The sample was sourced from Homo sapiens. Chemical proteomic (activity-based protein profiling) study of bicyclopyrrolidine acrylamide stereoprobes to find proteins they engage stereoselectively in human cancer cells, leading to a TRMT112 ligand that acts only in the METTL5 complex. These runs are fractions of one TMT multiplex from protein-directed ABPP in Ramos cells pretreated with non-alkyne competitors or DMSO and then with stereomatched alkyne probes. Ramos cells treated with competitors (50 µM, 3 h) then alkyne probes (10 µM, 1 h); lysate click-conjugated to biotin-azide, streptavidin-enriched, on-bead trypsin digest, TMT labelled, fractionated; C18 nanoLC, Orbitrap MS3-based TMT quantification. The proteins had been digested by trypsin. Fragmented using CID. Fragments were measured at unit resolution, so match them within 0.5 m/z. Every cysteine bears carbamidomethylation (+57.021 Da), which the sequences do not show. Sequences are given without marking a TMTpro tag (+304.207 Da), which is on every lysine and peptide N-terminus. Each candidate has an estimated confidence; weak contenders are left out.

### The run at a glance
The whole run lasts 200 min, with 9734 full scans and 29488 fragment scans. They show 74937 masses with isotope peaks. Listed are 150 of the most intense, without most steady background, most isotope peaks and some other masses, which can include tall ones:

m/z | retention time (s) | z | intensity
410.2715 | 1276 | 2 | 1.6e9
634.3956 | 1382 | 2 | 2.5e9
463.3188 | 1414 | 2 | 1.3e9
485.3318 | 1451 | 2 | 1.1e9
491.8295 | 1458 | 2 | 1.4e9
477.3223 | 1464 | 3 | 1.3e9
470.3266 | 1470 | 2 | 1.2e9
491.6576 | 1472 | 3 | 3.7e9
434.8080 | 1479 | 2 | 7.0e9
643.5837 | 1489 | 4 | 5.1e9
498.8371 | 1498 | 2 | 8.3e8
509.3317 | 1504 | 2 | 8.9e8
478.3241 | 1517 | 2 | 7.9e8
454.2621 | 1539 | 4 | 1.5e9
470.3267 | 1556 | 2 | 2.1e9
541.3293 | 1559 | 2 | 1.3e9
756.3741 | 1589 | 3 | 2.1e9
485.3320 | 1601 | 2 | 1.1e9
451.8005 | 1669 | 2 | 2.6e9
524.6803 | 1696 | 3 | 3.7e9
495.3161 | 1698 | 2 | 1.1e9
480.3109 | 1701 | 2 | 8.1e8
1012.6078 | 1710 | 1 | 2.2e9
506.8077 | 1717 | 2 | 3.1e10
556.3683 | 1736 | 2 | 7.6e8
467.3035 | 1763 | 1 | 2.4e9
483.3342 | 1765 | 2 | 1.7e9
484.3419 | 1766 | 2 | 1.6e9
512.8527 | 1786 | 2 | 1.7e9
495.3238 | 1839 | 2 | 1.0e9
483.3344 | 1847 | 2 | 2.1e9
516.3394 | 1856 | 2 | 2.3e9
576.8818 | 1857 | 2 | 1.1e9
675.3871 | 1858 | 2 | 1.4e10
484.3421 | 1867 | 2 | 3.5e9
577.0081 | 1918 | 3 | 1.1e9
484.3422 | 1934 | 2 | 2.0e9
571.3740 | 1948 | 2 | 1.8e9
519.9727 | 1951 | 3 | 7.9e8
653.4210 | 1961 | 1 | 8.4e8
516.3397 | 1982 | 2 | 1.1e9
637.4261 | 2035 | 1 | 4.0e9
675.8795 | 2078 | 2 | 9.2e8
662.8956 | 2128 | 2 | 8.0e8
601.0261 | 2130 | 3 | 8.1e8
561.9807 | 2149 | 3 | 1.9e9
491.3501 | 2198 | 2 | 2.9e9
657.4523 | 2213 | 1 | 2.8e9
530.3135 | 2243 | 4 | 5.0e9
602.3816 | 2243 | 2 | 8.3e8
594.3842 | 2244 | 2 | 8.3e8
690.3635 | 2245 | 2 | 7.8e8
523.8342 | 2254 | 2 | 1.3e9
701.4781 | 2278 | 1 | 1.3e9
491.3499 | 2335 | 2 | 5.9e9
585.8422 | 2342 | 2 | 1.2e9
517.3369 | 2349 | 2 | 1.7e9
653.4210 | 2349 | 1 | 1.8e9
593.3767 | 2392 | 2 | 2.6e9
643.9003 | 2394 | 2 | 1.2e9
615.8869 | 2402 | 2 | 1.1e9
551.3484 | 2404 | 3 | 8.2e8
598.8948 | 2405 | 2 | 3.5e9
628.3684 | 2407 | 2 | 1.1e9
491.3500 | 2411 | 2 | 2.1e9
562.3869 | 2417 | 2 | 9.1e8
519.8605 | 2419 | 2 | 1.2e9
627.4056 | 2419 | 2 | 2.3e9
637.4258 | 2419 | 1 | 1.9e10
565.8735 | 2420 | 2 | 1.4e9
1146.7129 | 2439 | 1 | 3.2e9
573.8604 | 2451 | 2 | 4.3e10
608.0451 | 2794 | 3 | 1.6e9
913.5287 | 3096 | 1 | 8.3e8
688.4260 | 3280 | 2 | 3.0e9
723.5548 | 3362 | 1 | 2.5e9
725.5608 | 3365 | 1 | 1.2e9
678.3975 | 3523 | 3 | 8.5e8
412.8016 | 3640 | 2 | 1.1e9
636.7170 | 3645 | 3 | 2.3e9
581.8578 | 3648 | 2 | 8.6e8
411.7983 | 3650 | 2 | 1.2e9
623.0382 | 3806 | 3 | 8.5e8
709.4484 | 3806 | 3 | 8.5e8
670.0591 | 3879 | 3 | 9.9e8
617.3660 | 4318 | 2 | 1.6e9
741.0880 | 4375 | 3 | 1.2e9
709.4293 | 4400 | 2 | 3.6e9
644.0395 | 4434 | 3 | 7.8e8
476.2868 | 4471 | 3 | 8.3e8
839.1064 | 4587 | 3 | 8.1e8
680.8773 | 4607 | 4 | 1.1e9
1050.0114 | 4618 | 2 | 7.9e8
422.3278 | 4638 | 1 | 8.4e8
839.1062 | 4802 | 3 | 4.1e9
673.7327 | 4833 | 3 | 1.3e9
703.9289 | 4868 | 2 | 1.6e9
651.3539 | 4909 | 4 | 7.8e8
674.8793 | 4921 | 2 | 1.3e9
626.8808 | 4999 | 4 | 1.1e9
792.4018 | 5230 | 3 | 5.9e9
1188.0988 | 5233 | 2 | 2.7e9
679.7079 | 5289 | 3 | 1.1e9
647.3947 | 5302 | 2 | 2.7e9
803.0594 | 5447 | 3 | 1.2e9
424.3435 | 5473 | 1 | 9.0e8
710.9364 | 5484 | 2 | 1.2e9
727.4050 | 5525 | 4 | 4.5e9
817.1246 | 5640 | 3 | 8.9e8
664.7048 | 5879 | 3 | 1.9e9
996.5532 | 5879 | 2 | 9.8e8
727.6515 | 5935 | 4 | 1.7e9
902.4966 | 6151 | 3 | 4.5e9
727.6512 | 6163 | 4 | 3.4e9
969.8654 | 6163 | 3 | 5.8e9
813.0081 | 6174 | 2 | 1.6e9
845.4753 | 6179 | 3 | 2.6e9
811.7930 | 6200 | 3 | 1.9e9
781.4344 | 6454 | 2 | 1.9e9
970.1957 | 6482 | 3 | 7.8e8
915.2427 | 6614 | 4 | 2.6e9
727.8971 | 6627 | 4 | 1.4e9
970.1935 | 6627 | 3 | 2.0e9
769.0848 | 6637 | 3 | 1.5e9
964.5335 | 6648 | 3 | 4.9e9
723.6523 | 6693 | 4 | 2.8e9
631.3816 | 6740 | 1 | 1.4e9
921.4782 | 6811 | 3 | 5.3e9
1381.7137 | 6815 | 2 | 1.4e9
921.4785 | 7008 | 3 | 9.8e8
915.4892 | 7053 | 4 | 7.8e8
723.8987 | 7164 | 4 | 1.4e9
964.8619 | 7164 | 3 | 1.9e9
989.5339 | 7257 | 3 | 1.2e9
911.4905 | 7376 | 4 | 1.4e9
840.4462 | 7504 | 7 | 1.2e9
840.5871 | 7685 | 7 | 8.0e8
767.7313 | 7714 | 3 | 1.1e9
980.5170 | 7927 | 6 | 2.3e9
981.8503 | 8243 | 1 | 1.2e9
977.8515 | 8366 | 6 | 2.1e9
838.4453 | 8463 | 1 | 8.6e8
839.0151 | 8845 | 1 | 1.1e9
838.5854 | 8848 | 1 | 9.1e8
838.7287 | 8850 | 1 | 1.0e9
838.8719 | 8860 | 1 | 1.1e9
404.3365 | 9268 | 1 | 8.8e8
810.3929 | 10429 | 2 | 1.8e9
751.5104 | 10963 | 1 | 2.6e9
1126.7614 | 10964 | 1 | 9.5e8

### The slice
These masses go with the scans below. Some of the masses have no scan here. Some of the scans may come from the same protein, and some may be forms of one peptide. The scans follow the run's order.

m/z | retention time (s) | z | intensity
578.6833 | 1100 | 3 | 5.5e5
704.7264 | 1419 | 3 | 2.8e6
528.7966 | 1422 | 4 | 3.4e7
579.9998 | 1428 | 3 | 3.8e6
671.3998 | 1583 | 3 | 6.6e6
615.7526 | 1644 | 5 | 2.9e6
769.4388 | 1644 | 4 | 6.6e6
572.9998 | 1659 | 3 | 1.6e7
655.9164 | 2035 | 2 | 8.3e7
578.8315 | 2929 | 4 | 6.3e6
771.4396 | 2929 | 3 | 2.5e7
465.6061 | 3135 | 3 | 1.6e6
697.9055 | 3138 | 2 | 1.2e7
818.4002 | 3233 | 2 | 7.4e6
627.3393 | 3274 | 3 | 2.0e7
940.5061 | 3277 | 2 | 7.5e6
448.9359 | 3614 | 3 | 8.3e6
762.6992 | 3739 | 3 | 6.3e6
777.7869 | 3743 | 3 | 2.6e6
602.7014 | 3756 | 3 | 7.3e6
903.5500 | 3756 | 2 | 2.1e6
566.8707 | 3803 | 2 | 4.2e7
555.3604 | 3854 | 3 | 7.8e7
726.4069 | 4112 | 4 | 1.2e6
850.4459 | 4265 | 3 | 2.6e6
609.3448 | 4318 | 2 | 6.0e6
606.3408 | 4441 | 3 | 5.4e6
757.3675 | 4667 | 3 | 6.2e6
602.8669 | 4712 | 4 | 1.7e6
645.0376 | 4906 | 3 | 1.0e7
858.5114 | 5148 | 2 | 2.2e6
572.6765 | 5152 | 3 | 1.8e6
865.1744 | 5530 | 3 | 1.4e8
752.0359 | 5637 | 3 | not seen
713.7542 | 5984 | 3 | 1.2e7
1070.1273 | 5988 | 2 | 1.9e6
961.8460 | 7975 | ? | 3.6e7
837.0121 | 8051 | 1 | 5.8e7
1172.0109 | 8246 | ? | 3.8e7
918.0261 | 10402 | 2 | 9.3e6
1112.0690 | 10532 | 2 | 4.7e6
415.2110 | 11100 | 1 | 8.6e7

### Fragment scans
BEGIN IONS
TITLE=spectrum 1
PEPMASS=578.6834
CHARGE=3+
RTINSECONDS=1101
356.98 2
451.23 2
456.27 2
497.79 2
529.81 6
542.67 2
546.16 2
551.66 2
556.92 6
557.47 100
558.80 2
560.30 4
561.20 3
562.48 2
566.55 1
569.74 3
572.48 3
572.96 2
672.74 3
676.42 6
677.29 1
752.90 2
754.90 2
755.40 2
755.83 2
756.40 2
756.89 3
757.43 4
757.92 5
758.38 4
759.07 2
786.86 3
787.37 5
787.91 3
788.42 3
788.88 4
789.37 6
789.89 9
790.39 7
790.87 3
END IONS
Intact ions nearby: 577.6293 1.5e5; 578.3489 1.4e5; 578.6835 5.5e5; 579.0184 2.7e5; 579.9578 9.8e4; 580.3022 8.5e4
Explained peaks: 451.23 -> y1; 676.42 -> y3; 677.29 -> y3 M+1
Putative IDs:
  KSSM[+15.9949]PQK (confidence 90%)
From: Zinc finger protein Aiolos (IKZF3, Q9UKT9) (or a close relative)

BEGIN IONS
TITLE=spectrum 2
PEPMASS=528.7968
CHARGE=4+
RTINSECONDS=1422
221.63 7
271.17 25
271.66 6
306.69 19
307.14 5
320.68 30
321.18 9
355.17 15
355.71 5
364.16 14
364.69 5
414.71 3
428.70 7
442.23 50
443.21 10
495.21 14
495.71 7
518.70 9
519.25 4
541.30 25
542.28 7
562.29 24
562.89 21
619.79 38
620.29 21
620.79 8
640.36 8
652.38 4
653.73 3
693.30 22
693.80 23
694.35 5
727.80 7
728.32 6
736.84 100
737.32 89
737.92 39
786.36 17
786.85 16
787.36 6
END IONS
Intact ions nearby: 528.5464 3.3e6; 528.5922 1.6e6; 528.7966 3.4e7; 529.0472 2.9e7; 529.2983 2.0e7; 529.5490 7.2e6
Explained peaks: 221.63 -> b1^2; 271.17 -> b2^2; 320.68 -> b3^2; 364.16 -> b4^2; 442.23 -> b1; 443.21 -> b1 M+1; 495.21 -> b6^2; 518.70 -> y7^2 or y12-H2O^3; 541.30 -> b2; 542.28 -> b2 M+1; 562.29 -> y8^2; 619.79 -> y9^2; 640.36 -> b3; 693.80 -> y10^2; 736.84 -> y11^2; 786.36 -> y12^2
Putative IDs:
  HVVSFDSSRPTSGK (confidence 99%)
From: Zinc finger protein Aiolos (IKZF3, Q9UKT9)

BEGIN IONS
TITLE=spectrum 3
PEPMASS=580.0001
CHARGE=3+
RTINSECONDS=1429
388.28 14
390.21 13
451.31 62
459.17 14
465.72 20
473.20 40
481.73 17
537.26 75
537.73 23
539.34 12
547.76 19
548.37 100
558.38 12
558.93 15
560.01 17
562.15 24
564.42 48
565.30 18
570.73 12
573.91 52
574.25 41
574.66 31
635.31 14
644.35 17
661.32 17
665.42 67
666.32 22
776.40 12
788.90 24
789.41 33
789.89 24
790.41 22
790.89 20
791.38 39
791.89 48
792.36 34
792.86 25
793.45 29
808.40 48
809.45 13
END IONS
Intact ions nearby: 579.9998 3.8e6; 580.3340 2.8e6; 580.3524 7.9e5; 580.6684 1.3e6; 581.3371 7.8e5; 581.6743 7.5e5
Explained peaks: 451.31 -> y1; 465.72 -> y5^2; 473.20 -> b6^2; 537.26 -> b7^2; 539.34 -> y6^2; 564.42 -> y2; 565.30 -> y2 M+1; 574.25 -> precursor-H2O^3; 635.31 -> b9-H2O^2; 644.35 -> b9^2 or b4-NH3; 661.32 -> b4; 665.42 -> y3; 666.32 -> y3 M+1; 793.45 -> y4; 808.40 -> b5; 809.45 -> b5 M+1
Putative IDs:
  GNQGFHQTLK (confidence 99%)
From: Nuclear GTPase SLIP-GC (NUGGC, Q68CJ6)

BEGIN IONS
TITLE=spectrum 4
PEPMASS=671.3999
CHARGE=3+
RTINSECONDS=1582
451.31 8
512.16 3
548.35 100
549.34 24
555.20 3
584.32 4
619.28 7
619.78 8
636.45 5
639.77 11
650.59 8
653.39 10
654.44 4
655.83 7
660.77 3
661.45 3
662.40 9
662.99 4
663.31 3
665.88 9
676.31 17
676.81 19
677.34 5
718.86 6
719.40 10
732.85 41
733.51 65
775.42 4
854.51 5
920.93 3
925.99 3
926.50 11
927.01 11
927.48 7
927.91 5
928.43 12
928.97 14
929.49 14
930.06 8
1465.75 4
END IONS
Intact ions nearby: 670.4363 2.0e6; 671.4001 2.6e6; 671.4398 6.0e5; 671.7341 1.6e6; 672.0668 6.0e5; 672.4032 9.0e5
Explained peaks: 451.31 -> y1; 548.35 -> y2; 549.34 -> y2 M+1; 555.20 -> b8^2; 619.78 -> b10^2; 661.45 -> y3; 676.81 -> b11^2; 718.86 -> y12-H2O^2; 732.85 -> b12^2; 775.42 -> y4; 854.51 -> b5
Putative IDs:
  RPAPQPASGANIPK (confidence 99%)
From: Triacylglycerol hydrolase DDHD2 (DDHD2, O94830)

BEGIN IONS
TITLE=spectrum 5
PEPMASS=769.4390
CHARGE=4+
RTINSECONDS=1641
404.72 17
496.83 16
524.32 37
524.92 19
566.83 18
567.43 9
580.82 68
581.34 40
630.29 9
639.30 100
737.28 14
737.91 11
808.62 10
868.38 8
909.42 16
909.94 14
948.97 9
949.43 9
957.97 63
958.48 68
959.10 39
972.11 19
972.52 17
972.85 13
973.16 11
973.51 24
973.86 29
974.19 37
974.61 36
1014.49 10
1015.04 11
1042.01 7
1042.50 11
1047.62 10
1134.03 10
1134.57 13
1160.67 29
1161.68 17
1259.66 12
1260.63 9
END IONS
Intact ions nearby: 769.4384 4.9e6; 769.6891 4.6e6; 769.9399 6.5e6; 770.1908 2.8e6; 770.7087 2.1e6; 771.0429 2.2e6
Explained peaks: 404.72 -> b2^2; 496.83 -> b4^2; 524.32 -> y7^2; 580.82 -> b6^2; 630.29 -> y9^2; 639.30 -> y16^3; 808.62 -> b2; 909.42 -> y15^2; 958.48 -> y16^2; 974.61 -> b4-H2O; 1015.04 -> b15^2; 1042.50 -> y18^2; 1047.62 -> y7; 1134.57 -> y20^2; 1160.67 -> b6; 1161.68 -> b6 M+1; 1259.66 -> y9; 1260.63 -> y9 M+1
Putative IDs:
  AKPSPAPPSTTTAPDASGPQKR (confidence 90%)
From: Peroxisomal biogenesis factor 19 (PEX19, P40855)

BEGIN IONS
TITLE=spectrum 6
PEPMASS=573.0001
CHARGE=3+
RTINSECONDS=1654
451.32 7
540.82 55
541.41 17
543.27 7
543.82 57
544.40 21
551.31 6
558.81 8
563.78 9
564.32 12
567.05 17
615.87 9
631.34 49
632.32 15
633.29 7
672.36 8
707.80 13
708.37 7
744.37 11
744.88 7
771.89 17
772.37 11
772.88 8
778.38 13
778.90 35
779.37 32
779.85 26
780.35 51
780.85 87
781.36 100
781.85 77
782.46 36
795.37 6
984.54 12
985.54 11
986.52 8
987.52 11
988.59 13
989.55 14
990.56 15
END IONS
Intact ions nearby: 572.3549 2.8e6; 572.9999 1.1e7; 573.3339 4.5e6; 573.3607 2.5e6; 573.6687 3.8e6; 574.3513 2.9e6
Explained peaks: 543.82 -> b4^2; 544.40 -> y5; 567.05 -> precursor-H2O^3; 615.87 -> b6^2; 631.34 -> y6; 632.32 -> y6 M+1; 672.36 -> b7^2; 707.80 -> b8^2; 771.89 -> b9^2
Putative IDs:
  FKSDSGLAQR (confidence 99%)
From: Protein Niban 3 (NIBAN3, Q86XR2)

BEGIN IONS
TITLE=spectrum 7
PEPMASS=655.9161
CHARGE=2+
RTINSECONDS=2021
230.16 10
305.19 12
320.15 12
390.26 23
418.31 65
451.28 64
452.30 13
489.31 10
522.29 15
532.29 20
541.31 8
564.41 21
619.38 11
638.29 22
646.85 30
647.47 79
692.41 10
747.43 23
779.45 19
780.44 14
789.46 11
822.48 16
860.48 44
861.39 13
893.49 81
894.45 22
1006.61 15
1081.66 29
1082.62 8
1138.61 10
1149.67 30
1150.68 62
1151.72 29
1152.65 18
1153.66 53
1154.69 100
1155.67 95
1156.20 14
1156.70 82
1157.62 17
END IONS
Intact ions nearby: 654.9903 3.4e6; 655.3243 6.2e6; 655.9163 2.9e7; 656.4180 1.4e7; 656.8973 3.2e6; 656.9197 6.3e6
Explained peaks: 390.26 -> a1; 418.31 -> b1; 451.28 -> y1; 452.30 -> y1 M+1; 489.31 -> b2; 522.29 -> y2; 646.85 -> precursor-H2O^2; 789.46 -> b5; 822.48 -> y5; 860.48 -> b6; 861.39 -> b6 M+1; 893.49 -> y6; 894.45 -> y6 M+1
Putative IDs:
  LASNVAK (confidence 95%)
From: Zinc finger protein Aiolos (IKZF3, Q9UKT9) (or a close relative)

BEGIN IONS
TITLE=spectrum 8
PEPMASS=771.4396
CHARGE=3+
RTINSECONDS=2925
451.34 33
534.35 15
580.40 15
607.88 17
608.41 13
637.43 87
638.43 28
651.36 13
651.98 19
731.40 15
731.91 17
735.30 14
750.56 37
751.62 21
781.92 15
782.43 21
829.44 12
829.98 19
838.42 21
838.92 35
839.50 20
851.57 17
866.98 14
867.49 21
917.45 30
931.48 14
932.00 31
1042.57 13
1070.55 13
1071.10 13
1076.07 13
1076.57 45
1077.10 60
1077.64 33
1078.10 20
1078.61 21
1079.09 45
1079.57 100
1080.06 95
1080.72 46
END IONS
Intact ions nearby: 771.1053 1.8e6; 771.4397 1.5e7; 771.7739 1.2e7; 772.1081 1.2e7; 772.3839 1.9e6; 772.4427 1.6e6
Explained peaks: 451.34 -> y1; 534.35 -> b4^2; 580.40 -> y2; 607.88 -> b5^2; 637.43 -> y3; 638.43 -> y3 M+1; 651.36 -> b6^2; 731.40 -> b7^2; 750.56 -> y4; 751.62 -> y4 M+1; 782.43 -> b8^2; 838.92 -> b9^2; 851.57 -> y5; 866.98 -> b10^2; 931.48 -> b11^2
Putative IDs:
  KTTQFSCTLGEK (confidence 99%)
From: Fatty acid-binding protein 5 (FABP5, Q01469)

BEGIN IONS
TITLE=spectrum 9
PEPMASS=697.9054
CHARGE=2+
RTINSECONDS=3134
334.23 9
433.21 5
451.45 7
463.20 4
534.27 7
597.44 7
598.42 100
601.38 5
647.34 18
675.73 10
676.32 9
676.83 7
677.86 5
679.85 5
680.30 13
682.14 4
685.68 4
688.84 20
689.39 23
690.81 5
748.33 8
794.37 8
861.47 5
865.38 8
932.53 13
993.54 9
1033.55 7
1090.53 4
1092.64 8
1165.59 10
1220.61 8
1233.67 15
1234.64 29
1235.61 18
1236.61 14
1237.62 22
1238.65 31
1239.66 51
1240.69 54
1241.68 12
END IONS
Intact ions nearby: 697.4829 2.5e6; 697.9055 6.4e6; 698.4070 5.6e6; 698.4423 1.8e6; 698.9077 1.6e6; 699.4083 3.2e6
Explained peaks: 334.23 -> a1; 463.20 -> b2; 534.27 -> b3; 601.38 -> y5; 647.34 -> b4; 688.84 -> precursor-H2O^2; 748.33 -> y6; 794.37 -> b5; 861.47 -> y7; 865.38 -> b6; 932.53 -> y8; 993.54 -> b7; 1033.55 -> y9; 1092.64 -> b8; 1220.61 -> b9
Putative IDs:
  GTALFAQVQR (confidence 99%)
From: Radical S-adenosyl methionine domain-containing protein 1, mitochondrial (RSAD1, Q9HA92)

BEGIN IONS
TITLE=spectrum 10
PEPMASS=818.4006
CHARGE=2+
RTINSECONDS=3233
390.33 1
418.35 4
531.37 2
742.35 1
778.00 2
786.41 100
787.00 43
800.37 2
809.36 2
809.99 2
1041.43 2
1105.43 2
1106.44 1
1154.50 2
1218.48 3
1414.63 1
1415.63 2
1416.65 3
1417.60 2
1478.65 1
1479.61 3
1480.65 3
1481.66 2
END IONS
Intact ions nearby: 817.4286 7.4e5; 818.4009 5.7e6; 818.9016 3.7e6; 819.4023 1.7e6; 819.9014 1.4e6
Explained peaks: 390.33 -> a1; 418.35 -> b1; 531.37 -> b2; 1105.43 -> y8; 1106.44 -> y8 M+1; 1218.48 -> y9
Putative IDs:
  LLSNMM[+15.9949]CQYR (confidence 30%)
  LLSNM[+15.9949]MCQYR (confidence 30%)
  other (confidence 40%)
The fragments leave the site open.
From: Proteasome subunit beta type-8 (PSMB8, P28062), if the peptide is right

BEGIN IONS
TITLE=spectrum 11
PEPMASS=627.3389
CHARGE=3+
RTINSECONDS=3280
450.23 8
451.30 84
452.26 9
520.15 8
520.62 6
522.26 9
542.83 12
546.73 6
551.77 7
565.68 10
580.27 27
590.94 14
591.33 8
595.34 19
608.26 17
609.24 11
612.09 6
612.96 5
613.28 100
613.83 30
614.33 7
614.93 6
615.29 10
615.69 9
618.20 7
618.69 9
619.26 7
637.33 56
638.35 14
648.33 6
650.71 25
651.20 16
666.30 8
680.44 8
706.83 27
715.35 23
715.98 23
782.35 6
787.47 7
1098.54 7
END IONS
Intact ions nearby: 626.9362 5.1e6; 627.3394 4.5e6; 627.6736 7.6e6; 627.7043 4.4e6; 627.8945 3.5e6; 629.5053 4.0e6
Against scan 8, the neutral mass is about 432.30 Da lighter. The peaks in common include that scan's y1, y2 and y3. Moved by the same mass, divided by the ion's charge: that scan's b10^2 to 650.71 (b9^2 here), b11^2 to 715.35 (b10^2 here).
Explained peaks: 451.30 -> y1; 452.26 -> y1 M+1; 565.68 -> b7^2; 580.27 -> y2; 613.28 -> b8-H2O^2; 618.20 -> b3-NH3; 637.33 -> y3; 638.35 -> y3 M+1; 650.71 -> b9^2; 715.35 -> b10^2; 782.35 -> b4; 1098.54 -> y7
Putative IDs:
  TTQFSCTLGEK (confidence 90%)
From: Fatty acid-binding protein 5 (FABP5, Q01469)

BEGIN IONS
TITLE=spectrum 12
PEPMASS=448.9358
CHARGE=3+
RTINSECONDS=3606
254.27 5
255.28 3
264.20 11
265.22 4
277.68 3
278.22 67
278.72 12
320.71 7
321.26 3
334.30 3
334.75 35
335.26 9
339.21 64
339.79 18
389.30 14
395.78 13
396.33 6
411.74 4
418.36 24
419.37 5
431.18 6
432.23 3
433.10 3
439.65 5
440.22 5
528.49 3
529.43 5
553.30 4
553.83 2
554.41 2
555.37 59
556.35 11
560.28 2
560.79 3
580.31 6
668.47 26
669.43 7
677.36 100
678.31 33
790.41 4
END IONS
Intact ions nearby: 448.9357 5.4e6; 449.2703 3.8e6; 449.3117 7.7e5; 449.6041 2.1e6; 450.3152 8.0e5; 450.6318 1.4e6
Explained peaks: 278.22 -> b2^2; 334.75 -> b3^2; 339.21 -> y5^2; 395.78 -> y6^2; 418.36 -> b1; 419.37 -> b1 M+1; 529.43 -> b6^2; 555.37 -> b2; 556.35 -> b2 M+1; 580.31 -> y4; 668.47 -> b3; 669.43 -> b3 M+1; 677.36 -> y5; 678.31 -> y5 M+1; 790.41 -> y6
Putative IDs:
  LHLPEYLR (confidence 99%)
From: Nuclear GTPase SLIP-GC (NUGGC, Q68CJ6)

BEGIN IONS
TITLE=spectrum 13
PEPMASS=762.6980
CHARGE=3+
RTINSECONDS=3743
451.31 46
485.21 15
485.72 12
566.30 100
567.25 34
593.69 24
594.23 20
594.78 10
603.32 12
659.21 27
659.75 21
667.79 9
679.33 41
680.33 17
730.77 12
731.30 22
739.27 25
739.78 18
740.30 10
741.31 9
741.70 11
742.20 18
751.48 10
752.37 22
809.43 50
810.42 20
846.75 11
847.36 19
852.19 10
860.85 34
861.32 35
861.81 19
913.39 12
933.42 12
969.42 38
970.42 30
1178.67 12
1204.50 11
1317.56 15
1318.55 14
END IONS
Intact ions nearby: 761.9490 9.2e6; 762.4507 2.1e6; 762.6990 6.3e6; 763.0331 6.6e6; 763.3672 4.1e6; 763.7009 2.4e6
Explained peaks: 451.31 -> y1; 485.21 -> y5^2; 485.72 -> b7^2; 566.30 -> y2; 567.25 -> y2 M+1; 593.69 -> b9-H2O^2; 659.75 -> b10^2; 739.27 -> b11^2; 752.37 -> y3; 809.43 -> y4; 810.42 -> y4 M+1; 861.32 -> b13^2; 913.39 -> b6; 969.42 -> y5; 1204.50 -> b9; 1317.56 -> b10; 1318.55 -> b10 M+1
Putative IDs:
  GMGLSM[+31.9898]GSM[+15.9949]ICGWDK (confidence 50%)
  GM[+15.9949]GLSM[+31.9898]GSMICGWDK (confidence 25%)
  GM[+15.9949]GLSMGSM[+31.9898]ICGWDK (confidence 10%)
  other (confidence 15%)
The fragments leave the site open.
From: Proteasome subunit beta type-8 (PSMB8, P28062)

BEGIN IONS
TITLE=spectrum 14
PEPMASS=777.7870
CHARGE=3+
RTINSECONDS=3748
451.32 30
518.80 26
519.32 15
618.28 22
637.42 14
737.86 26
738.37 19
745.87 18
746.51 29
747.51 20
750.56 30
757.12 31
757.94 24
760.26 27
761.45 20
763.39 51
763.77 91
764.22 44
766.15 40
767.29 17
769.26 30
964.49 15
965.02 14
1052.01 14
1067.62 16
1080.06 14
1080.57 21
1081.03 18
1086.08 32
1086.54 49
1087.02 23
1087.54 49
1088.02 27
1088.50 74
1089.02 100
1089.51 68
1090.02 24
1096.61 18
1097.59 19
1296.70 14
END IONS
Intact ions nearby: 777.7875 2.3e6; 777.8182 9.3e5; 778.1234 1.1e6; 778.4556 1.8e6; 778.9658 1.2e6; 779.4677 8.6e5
Explained peaks: 518.80 -> b4^2; 618.28 -> b6^2; 637.42 -> y5; 750.56 -> y6; 964.49 -> y15^2; 1096.61 -> y10
Putative IDs:
  VKAEAQGSTTLLVSYR (confidence 90%)
From: Nuclear pore membrane glycoprotein 210 (NUP210, Q8TEM1)

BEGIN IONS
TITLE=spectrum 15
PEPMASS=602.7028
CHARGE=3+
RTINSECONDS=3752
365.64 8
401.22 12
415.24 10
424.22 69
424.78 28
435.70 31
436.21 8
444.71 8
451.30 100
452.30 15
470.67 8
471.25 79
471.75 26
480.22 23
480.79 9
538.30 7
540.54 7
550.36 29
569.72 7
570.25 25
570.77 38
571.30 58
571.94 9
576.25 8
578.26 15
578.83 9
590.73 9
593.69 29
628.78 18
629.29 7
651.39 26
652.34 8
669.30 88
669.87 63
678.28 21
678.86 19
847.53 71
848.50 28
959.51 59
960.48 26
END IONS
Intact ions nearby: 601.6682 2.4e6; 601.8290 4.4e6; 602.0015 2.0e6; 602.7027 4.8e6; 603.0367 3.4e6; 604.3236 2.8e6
Explained peaks: 365.64 -> b5^2; 401.22 -> b6^2; 424.22 -> y5^2; 435.70 -> b7-H2O^2; 444.71 -> b7^2; 451.30 -> y1; 452.30 -> y1 M+1; 471.25 -> b8-H2O^2; 480.22 -> b8^2; 550.36 -> y2; 578.26 -> b10^2; 628.78 -> b11^2; 651.39 -> y3; 652.34 -> y3 M+1; 669.30 -> b12-H2O^2; 678.28 -> b12^2; 847.53 -> y5; 848.50 -> y5 M+1; 959.51 -> b8; 960.48 -> b8 M+1
Putative IDs:
  GPTLGASAPVTVK (confidence 90%)
From: E3 ubiquitin-protein ligase MSL2 (MSL2, Q9HCI7)

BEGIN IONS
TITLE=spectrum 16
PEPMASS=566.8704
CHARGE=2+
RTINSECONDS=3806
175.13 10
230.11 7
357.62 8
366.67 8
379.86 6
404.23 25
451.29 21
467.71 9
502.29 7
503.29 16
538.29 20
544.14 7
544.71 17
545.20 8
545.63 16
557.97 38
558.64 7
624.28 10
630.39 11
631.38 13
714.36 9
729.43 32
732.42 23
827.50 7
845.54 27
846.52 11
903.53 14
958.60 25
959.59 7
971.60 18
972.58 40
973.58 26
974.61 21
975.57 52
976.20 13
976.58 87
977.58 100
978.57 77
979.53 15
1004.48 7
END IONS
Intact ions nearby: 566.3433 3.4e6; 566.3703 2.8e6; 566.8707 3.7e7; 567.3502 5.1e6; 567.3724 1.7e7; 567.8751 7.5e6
Explained peaks: 175.13 -> y1; 404.23 -> b1; 502.29 -> y4; 503.29 -> b2; 557.97 -> precursor-H2O^2; 630.39 -> y5; 631.38 -> b3; 714.36 -> b4-H2O; 729.43 -> y6; 732.42 -> b4; 827.50 -> b5-H2O; 845.54 -> b5; 846.52 -> b5 M+1; 958.60 -> b6; 959.59 -> b6 M+1
Putative IDs:
  VVQTLLR (confidence 99%)
From: Protein Niban 3 (NIBAN3, Q86XR2)

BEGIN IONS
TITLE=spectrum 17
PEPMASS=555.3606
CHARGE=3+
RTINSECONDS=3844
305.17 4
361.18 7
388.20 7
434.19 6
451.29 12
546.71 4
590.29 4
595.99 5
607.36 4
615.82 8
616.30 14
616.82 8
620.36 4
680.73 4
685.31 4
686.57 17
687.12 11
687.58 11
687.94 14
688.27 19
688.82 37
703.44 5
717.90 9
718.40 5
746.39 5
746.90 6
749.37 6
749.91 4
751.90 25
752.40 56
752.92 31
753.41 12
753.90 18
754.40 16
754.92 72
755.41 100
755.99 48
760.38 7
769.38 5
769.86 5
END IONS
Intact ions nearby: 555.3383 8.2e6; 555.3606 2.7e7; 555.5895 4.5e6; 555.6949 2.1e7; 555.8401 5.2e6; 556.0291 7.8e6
Explained peaks: 434.19 -> b1; 451.29 -> y1; 616.30 -> y9^2; 685.31 -> b4-H2O; 760.38 -> b5
Putative IDs:
  ELGVGIALRK (confidence 90%)
From: Fatty acid-binding protein 5 (FABP5, Q01469)

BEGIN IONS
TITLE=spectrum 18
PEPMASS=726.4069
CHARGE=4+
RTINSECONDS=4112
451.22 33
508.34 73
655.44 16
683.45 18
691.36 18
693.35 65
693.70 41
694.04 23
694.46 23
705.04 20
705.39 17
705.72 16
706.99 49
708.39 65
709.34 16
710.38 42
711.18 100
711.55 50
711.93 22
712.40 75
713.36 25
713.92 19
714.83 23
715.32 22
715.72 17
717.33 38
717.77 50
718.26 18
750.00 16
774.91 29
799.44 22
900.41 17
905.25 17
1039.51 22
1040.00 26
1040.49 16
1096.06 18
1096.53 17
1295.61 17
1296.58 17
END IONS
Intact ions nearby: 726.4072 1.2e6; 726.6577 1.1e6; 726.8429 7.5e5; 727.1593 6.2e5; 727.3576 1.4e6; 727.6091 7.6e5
Explained peaks: 451.22 -> y1; 508.34 -> y2; 655.44 -> y3; 774.91 -> b10^2; 1040.00 -> b16^2; 1096.06 -> b17^2
Putative IDs:
  KIPGISSTGVGDGGNELGM[+15.9949]GK (confidence 90%)
From: D-glutamate cyclase, mitochondrial (DGLUCY, Q7Z3D6)

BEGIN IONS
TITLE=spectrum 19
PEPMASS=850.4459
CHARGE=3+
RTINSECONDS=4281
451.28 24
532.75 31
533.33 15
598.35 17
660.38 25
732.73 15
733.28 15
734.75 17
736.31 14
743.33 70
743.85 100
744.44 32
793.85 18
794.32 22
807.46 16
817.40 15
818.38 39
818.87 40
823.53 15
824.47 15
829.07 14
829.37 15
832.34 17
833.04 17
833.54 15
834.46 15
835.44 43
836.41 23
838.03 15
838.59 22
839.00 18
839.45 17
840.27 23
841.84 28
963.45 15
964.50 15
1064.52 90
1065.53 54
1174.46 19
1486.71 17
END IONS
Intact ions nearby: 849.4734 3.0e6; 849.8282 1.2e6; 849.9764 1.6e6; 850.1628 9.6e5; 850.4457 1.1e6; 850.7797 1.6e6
Explained peaks: 451.28 -> y1; 532.75 -> b7^2; 598.35 -> y2; 736.31 -> b4; 743.85 -> y11^2; 794.32 -> y12^2; 807.46 -> a5; 817.40 -> b5-H2O; 835.44 -> b5; 836.41 -> b5 M+1; 838.59 -> b13-H2O^2 or y5-H2O; 963.45 -> b6; 1064.52 -> b7; 1065.53 -> b7 M+1
Putative IDs:
  ASCLVQTPPGQYSGNSFK (confidence 90%)
From: Cell division cycle 7-related protein kinase (CDC7, O00311)

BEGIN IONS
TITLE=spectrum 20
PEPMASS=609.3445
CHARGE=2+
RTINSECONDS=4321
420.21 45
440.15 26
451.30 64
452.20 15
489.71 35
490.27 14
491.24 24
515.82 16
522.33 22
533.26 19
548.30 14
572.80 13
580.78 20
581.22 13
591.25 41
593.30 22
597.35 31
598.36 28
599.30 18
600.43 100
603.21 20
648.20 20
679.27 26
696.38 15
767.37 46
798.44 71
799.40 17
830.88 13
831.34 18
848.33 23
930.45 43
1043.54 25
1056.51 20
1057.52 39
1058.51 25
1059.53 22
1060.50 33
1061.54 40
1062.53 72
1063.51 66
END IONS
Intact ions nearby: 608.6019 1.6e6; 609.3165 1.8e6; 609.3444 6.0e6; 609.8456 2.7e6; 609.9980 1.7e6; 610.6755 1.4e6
Explained peaks: 420.21 -> b1; 451.30 -> y3; 452.20 -> y3 M+1; 522.33 -> y4; 533.26 -> b2; 600.43 -> precursor-H2O^2; 696.38 -> b3; 767.37 -> b4; 798.44 -> y6; 799.40 -> y6 M+1; 930.45 -> b5; 1043.54 -> b6
Putative IDs:
  DIYAYLR (confidence 99%)
From: G2/mitotic-specific cyclin-B1 (CCNB1, P14635)

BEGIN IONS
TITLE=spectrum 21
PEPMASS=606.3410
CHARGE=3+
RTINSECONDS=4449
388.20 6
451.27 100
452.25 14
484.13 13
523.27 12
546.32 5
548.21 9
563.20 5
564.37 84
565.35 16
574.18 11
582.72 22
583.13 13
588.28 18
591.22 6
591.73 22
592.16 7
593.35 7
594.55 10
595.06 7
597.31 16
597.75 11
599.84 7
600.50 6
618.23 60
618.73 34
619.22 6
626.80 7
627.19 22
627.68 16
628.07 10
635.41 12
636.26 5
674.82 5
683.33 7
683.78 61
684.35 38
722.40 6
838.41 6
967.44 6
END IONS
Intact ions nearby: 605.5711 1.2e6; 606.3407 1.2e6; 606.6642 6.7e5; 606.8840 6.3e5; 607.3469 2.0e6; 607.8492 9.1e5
Explained peaks: 451.27 -> y1; 452.25 -> y1 M+1; 484.13 -> b6^2; 523.27 -> b2; 546.32 -> y2-H2O; 548.21 -> b7^2; 564.37 -> y2; 565.35 -> y2 M+1; 582.72 -> b8-H2O^2; 591.73 -> b8^2; 600.50 -> precursor-H2O^3; 618.23 -> b9-H2O^2; 627.19 -> b9^2; 635.41 -> y3; 636.26 -> y3 M+1; 674.82 -> b10-H2O^2; 683.78 -> b10^2; 722.40 -> y4; 838.41 -> b5; 967.44 -> b6
Putative IDs:
  AFPSMEQSALK (confidence 98%)
From: Nuclear GTPase SLIP-GC (NUGGC, Q68CJ6)

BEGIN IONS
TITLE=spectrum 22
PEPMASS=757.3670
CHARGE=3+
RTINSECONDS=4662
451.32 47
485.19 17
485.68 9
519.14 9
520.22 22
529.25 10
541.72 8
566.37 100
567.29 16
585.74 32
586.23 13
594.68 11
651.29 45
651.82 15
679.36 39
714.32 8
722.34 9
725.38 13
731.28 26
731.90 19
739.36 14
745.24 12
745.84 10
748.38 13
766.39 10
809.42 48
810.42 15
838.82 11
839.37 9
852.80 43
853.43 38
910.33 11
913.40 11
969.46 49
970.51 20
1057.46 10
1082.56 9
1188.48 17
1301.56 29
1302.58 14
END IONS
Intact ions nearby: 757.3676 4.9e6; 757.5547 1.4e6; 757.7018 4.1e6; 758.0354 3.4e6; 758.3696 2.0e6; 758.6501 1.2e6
Explained peaks: 451.32 -> y1; 485.19 -> y5^2; 485.68 -> b7^2; 520.22 -> b8-H2O^2; 529.25 -> b8^2; 541.72 -> y6^2; 566.37 -> y2; 567.29 -> y2 M+1; 585.74 -> b9-H2O^2; 594.68 -> b9^2; 651.29 -> b10^2 or y8^2; 679.36 -> b4 or y9^2; 722.34 -> b11-H2O^2; 731.28 -> b11^2; 748.38 -> b5-H2O; 766.39 -> b5; 809.42 -> y4; 810.42 -> y4 M+1; 852.80 -> y12^2 or b13^2; 910.33 -> b14^2; 913.40 -> b6; 969.46 -> y5; 1057.46 -> b8; 1082.56 -> y6; 1188.48 -> b9; 1301.56 -> b10; 1302.58 -> b10 M+1
Putative IDs:
  GM[+15.9949]GLSM[+15.9949]GSMICGWDK (confidence 98%)
From: Proteasome subunit beta type-8 (PSMB8, P28062)

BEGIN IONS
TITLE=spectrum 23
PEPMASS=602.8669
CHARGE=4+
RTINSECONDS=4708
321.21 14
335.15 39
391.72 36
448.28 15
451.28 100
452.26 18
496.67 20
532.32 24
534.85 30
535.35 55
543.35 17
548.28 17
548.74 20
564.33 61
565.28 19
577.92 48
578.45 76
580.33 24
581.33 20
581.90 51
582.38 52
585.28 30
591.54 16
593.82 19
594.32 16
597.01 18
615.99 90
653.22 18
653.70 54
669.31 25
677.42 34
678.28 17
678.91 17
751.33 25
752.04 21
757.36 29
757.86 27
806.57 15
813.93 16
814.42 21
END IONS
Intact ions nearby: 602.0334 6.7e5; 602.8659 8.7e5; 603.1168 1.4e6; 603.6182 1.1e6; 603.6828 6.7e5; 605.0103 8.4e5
Explained peaks: 335.15 -> b4^2; 391.72 -> b5^2; 448.28 -> b6^2; 451.28 -> y1; 452.26 -> y1 M+1; 532.32 -> b3; 564.33 -> y2; 565.28 -> y2 M+1; 577.92 -> b10^3; 615.99 -> b11^3; 653.70 -> b12^3; 669.31 -> b4; 677.42 -> y3; 678.28 -> y3 M+1; 757.36 -> y7^2; 806.57 -> y4; 814.42 -> y8^2
Putative IDs:
  GIGHLLCKDELLK (confidence 99%)
From: D-glutamate cyclase, mitochondrial (DGLUCY, Q7Z3D6)

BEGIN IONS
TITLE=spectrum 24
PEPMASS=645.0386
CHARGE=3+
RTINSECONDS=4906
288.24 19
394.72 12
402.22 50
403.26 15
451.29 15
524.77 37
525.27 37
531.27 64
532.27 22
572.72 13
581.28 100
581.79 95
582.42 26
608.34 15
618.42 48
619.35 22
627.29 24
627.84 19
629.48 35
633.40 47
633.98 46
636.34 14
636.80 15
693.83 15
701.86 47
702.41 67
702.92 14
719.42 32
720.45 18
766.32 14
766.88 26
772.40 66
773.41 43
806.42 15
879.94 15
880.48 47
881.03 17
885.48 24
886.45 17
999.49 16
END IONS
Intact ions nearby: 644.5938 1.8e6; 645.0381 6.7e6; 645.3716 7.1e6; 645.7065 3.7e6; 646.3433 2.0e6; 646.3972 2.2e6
Explained peaks: 288.24 -> y2; 402.22 -> y3; 403.26 -> y3 M+1; 524.77 -> b7^2; 531.27 -> y4; 532.27 -> y4 M+1; 581.28 -> b8^2; 618.42 -> b3; 619.35 -> b3 M+1; 627.29 -> y5-NH3; 636.34 -> b9-H2O^2; 702.41 -> b10^2; 719.42 -> b4; 720.45 -> b4 M+1; 766.88 -> b11^2; 772.40 -> y6; 806.42 -> b5; 880.48 -> b13^2; 885.48 -> y7; 886.45 -> y7 M+1; 999.49 -> y8
Putative IDs:
  LTVTSQNLQLENLR (confidence 99%)
From: HLA class II histocompatibility antigen gamma chain (CD74, P04233)

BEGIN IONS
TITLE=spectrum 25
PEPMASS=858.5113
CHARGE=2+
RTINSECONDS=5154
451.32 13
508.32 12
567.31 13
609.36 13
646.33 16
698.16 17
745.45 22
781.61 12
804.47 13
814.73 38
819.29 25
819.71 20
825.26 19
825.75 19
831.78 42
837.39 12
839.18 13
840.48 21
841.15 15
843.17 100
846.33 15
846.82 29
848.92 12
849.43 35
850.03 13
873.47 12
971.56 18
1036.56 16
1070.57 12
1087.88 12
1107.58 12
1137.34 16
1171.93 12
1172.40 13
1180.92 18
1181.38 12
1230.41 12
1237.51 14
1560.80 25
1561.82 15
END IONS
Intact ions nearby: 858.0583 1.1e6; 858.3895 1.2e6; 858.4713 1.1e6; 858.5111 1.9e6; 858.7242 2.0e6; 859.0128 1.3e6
Explained peaks: 451.32 -> y1; 508.32 -> y2; 609.36 -> y3; 646.33 -> b3; 745.45 -> b4; 849.43 -> precursor-H2O^2; 873.47 -> b5; 971.56 -> y6; 1036.56 -> b6; 1070.57 -> y7; 1107.58 -> b7
Putative IDs:
  DLLVQYATGK (confidence 99%)
From: Protein SDA1 homolog (SDAD1, Q9NVU7)

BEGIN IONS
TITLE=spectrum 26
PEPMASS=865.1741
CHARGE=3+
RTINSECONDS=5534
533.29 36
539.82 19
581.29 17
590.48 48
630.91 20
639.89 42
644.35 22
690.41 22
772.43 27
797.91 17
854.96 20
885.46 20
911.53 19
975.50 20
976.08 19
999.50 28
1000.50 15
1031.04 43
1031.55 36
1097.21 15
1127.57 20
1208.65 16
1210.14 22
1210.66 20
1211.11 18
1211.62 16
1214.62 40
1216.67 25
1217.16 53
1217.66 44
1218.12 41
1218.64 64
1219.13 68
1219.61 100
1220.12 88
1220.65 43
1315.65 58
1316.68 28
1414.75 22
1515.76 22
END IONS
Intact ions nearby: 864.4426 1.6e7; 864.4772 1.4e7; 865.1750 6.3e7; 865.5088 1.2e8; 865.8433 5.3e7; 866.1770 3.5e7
Compared with scan 24, the neutral mass is about 660.41 Da heavier. The peaks in common include that scan's y6, y7 and y8. Moved by the same mass, divided by the ion's charge: that scan's b7^2 to 854.96 (b10^2 here), b8^2 to 911.53 (b11^2 here).
Explained peaks: 533.29 -> b2; 539.82 -> b4^2; 590.48 -> b5^2; 639.89 -> b6^2; 644.35 -> y5; 690.41 -> b7^2; 772.43 -> y6; 797.91 -> b9^2; 854.96 -> b10^2; 885.46 -> y7; 911.53 -> b11^2; 975.50 -> b12^2; 999.50 -> y8; 1000.50 -> y8 M+1; 1031.04 -> y15^2; 1127.57 -> y9; 1210.14 -> b16^2; 1214.62 -> y10; 1315.65 -> y11; 1316.68 -> y11 M+1; 1414.75 -> y12; 1515.76 -> y13
Putative IDs:
  LDKLTVTSQNLQLENLR (confidence 99%)
From: HLA class II histocompatibility antigen gamma chain (CD74, P04233)

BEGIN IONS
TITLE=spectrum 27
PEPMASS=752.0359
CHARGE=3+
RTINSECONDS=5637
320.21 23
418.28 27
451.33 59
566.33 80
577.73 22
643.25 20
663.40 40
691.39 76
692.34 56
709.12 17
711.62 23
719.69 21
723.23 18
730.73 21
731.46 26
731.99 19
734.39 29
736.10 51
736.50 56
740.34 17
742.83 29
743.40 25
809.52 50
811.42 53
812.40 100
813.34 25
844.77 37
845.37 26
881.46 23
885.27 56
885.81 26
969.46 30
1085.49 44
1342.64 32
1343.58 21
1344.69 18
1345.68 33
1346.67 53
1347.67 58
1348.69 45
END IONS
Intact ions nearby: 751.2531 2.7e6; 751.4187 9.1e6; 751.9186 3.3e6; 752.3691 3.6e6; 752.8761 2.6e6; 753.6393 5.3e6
Relative to scan 22, the neutral mass is about 15.99 Da lighter. The peaks in common include that scan's y1, y2, y4 and y5. Shifted by that mass, divided by the ion's charge: scan 22's b11^2 to 723.23.
Explained peaks: 451.33 -> y1; 566.33 -> y2; 577.73 -> b9-H2O^2; 643.25 -> b10^2; 663.40 -> b4; 723.23 -> b11^2; 734.39 -> y3-H2O; 742.83 -> b12-H2O^2; 809.52 -> y4; 844.77 -> b13^2; 881.46 -> b6 or y13^2; 969.46 -> y5
Putative IDs:
  GMGLSMGSM[+15.9949]ICGWDK (confidence 60%)
  GMGLSM[+15.9949]GSMICGWDK (confidence 30%)
The fragments leave the site open.
From: Proteasome subunit beta type-8 (PSMB8, P28062)

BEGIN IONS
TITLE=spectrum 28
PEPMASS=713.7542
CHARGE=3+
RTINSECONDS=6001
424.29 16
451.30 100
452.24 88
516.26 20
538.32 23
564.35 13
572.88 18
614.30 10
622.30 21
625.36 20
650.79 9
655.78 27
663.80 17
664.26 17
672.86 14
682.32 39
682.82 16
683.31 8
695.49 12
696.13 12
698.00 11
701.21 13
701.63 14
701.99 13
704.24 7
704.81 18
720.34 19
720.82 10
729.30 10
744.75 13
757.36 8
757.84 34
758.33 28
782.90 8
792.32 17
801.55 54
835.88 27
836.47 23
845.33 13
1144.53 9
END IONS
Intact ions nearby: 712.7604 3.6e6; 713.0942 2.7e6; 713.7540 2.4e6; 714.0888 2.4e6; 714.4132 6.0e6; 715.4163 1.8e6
Explained peaks: 451.30 -> y1; 516.26 -> b8^2; 538.32 -> y2; 572.88 -> b9^2; 622.30 -> b10^2; 625.36 -> y3; 672.86 -> b11^2; 682.32 -> y4; 729.30 -> b12^2; 757.36 -> b5-NH3; 757.84 -> b13^2; 801.55 -> b14^2; 1144.53 -> b9
Putative IDs:
  AVDPSSVALVTLGSSK (confidence 90%)
From: Nuclear pore membrane glycoprotein 210 (NUP210, Q8TEM1)

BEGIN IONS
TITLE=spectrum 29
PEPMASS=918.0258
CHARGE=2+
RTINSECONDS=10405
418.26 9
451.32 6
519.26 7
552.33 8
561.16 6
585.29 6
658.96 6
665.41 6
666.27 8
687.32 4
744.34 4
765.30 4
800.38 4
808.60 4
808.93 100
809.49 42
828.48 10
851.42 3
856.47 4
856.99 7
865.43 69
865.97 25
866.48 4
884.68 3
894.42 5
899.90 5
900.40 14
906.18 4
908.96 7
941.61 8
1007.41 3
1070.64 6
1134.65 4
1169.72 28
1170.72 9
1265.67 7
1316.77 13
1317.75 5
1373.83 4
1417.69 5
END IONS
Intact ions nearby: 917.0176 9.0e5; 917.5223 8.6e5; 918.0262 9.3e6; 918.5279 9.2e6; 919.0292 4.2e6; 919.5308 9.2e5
Explained peaks: 418.26 -> b1; 666.27 -> y6; 765.30 -> y7; 828.48 -> b5; 894.42 -> y8; 908.96 -> precursor-H2O^2; 941.61 -> b6; 1007.41 -> y9; 1070.64 -> b7; 1169.72 -> b8; 1170.72 -> b8 M+1; 1316.77 -> b9 or y12; 1373.83 -> b10; 1417.69 -> y13
Putative IDs:
  LTPLVLEVFGNEIS (confidence 99%)
From: Vitamin D3 receptor (VDR, P11473)

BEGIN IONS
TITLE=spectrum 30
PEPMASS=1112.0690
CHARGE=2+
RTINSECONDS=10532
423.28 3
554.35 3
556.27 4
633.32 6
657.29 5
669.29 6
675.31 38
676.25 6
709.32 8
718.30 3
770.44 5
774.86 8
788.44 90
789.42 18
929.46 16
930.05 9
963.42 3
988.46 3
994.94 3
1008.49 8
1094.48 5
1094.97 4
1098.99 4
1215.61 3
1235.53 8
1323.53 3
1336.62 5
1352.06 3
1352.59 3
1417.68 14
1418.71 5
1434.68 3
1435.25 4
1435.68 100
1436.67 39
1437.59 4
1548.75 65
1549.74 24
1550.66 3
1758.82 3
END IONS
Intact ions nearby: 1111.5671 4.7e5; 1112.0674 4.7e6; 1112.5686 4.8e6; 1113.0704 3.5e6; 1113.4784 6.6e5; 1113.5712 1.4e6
Explained peaks: 657.29 -> y6-H2O; 675.31 -> y6; 676.25 -> y6 M+1; 770.44 -> y7-H2O; 788.44 -> y7; 789.42 -> y7 M+1; 988.46 -> y9; 1008.49 -> b5; 1215.61 -> y11; 1235.53 -> b7; 1336.62 -> b8; 1417.68 -> b9-H2O; 1435.68 -> b9; 1436.67 -> b9 M+1; 1548.75 -> b10; 1549.74 -> b10 M+1; 1758.82 -> b12
Putative IDs:
  WDESWVQTVLPLVMDT (confidence 90%)
From: Chitobiosyldiphosphodolichol beta-mannosyltransferase (ALG1, Q9BT22)

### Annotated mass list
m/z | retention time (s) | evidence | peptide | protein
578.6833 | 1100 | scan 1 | KSSM[+15.9949]PQK | IKZF3 (or a close relative)
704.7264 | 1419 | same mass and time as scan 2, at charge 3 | HVVSFDSSRPTSGK | IKZF3
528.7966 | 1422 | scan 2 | HVVSFDSSRPTSGK | IKZF3
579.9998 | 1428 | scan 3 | GNQGFHQTLK | NUGGC
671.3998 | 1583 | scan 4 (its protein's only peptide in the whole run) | RPAPQPASGANIPK | DDHD2 (rests on one peptide)
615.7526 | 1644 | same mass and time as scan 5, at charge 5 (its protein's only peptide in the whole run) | AKPSPAPPSTTTAPDASGPQKR | PEX19 (rests on one peptide)
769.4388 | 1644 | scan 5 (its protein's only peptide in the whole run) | AKPSPAPPSTTTAPDASGPQKR | PEX19 (rests on one peptide)
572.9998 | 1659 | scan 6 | FKSDSGLAQR | NIBAN3
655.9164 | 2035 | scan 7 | LASNVAK | IKZF3 (or a close relative)
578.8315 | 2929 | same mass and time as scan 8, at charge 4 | KTTQFSCTLGEK | FABP5
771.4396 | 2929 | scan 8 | KTTQFSCTLGEK | FABP5
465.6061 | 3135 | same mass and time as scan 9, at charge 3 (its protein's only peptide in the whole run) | GTALFAQVQR | RSAD1 (rests on one peptide)
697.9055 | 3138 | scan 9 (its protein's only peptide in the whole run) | GTALFAQVQR | RSAD1 (rests on one peptide)
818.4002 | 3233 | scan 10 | LLSNMM[+15.9949]CQYR (only a guess) | PSMB8, if the peptide is right
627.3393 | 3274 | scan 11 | TTQFSCTLGEK | FABP5
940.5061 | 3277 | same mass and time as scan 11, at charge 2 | TTQFSCTLGEK | FABP5
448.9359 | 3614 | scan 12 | LHLPEYLR | NUGGC
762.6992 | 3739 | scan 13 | GMGLSM[+31.9898]GSM[+15.9949]ICGWDK (site uncertain) | PSMB8
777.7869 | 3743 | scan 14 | VKAEAQGSTTLLVSYR | NUP210
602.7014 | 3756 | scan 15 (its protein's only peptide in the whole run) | GPTLGASAPVTVK | MSL2 (rests on one peptide)
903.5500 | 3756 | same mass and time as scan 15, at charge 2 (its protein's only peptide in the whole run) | GPTLGASAPVTVK | MSL2 (rests on one peptide)
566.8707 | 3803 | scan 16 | VVQTLLR | NIBAN3
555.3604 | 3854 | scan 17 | ELGVGIALRK | FABP5
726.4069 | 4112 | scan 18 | KIPGISSTGVGDGGNELGM[+15.9949]GK | DGLUCY
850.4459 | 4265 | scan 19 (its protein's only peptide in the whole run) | ASCLVQTPPGQYSGNSFK | CDC7 (rests on one peptide)
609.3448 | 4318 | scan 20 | DIYAYLR | CCNB1
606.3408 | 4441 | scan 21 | AFPSMEQSALK | NUGGC
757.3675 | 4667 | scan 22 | GM[+15.9949]GLSM[+15.9949]GSMICGWDK | PSMB8
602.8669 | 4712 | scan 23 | GIGHLLCKDELLK | DGLUCY
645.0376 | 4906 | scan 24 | LTVTSQNLQLENLR | CD74
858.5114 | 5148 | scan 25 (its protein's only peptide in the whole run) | DLLVQYATGK | SDAD1 (rests on one peptide)
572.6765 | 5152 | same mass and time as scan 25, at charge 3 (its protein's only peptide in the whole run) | DLLVQYATGK | SDAD1 (rests on one peptide)
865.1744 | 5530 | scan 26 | LDKLTVTSQNLQLENLR | CD74
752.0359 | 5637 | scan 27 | GMGLSMGSM[+15.9949]ICGWDK (site uncertain) | PSMB8
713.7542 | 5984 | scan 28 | AVDPSSVALVTLGSSK | NUP210
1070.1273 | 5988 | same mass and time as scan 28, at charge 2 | AVDPSSVALVTLGSSK | NUP210
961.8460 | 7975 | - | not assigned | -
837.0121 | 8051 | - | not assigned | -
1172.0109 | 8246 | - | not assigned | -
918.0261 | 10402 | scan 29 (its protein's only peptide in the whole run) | LTPLVLEVFGNEIS | VDR (rests on one peptide)
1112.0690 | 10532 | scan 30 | WDESWVQTVLPLVMDT | ALG1
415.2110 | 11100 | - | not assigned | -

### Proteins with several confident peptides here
- Scans 1, 2 and 7: 3 peptides of Zinc finger protein Aiolos (IKZF3, Q9UKT9). These scans cover residues 104-117, 259-265 and 267-273 of its 509 residues. 2 of the peptides could also come from a close relative.
- Scans 3, 12 and 21: 3 peptides of Nuclear GTPase SLIP-GC (NUGGC, Q68CJ6). These scans cover residues 38-48, 359-366 and 541-550 of its 796 residues.
- Scans 6 and 16: 2 peptides of Protein Niban 3 (NIBAN3, Q86XR2). These scans cover residues 379-385 and 515-524 of its 697 residues.
- Scans 8, 11 and 17: 3 peptides of Fatty acid-binding protein 5 (FABP5, Q01469). These scans cover residues 25-34 and 61-72 of its 135 residues.
- Scans 14 and 28: 2 peptides of Nuclear pore membrane glycoprotein 210 (NUP210, Q8TEM1). These scans cover residues 610-625 and 645-660 of its 1887 residues.
- Scans 18 and 23: 2 peptides of D-glutamate cyclase, mitochondrial (DGLUCY, Q7Z3D6). These scans cover residues 310-322 and 469-489 of its 616 residues.
- Scans 24 and 26: 2 peptides of HLA class II histocompatibility antigen gamma chain (CD74, P04233). These scans cover residues 78-94 of its 296 residues.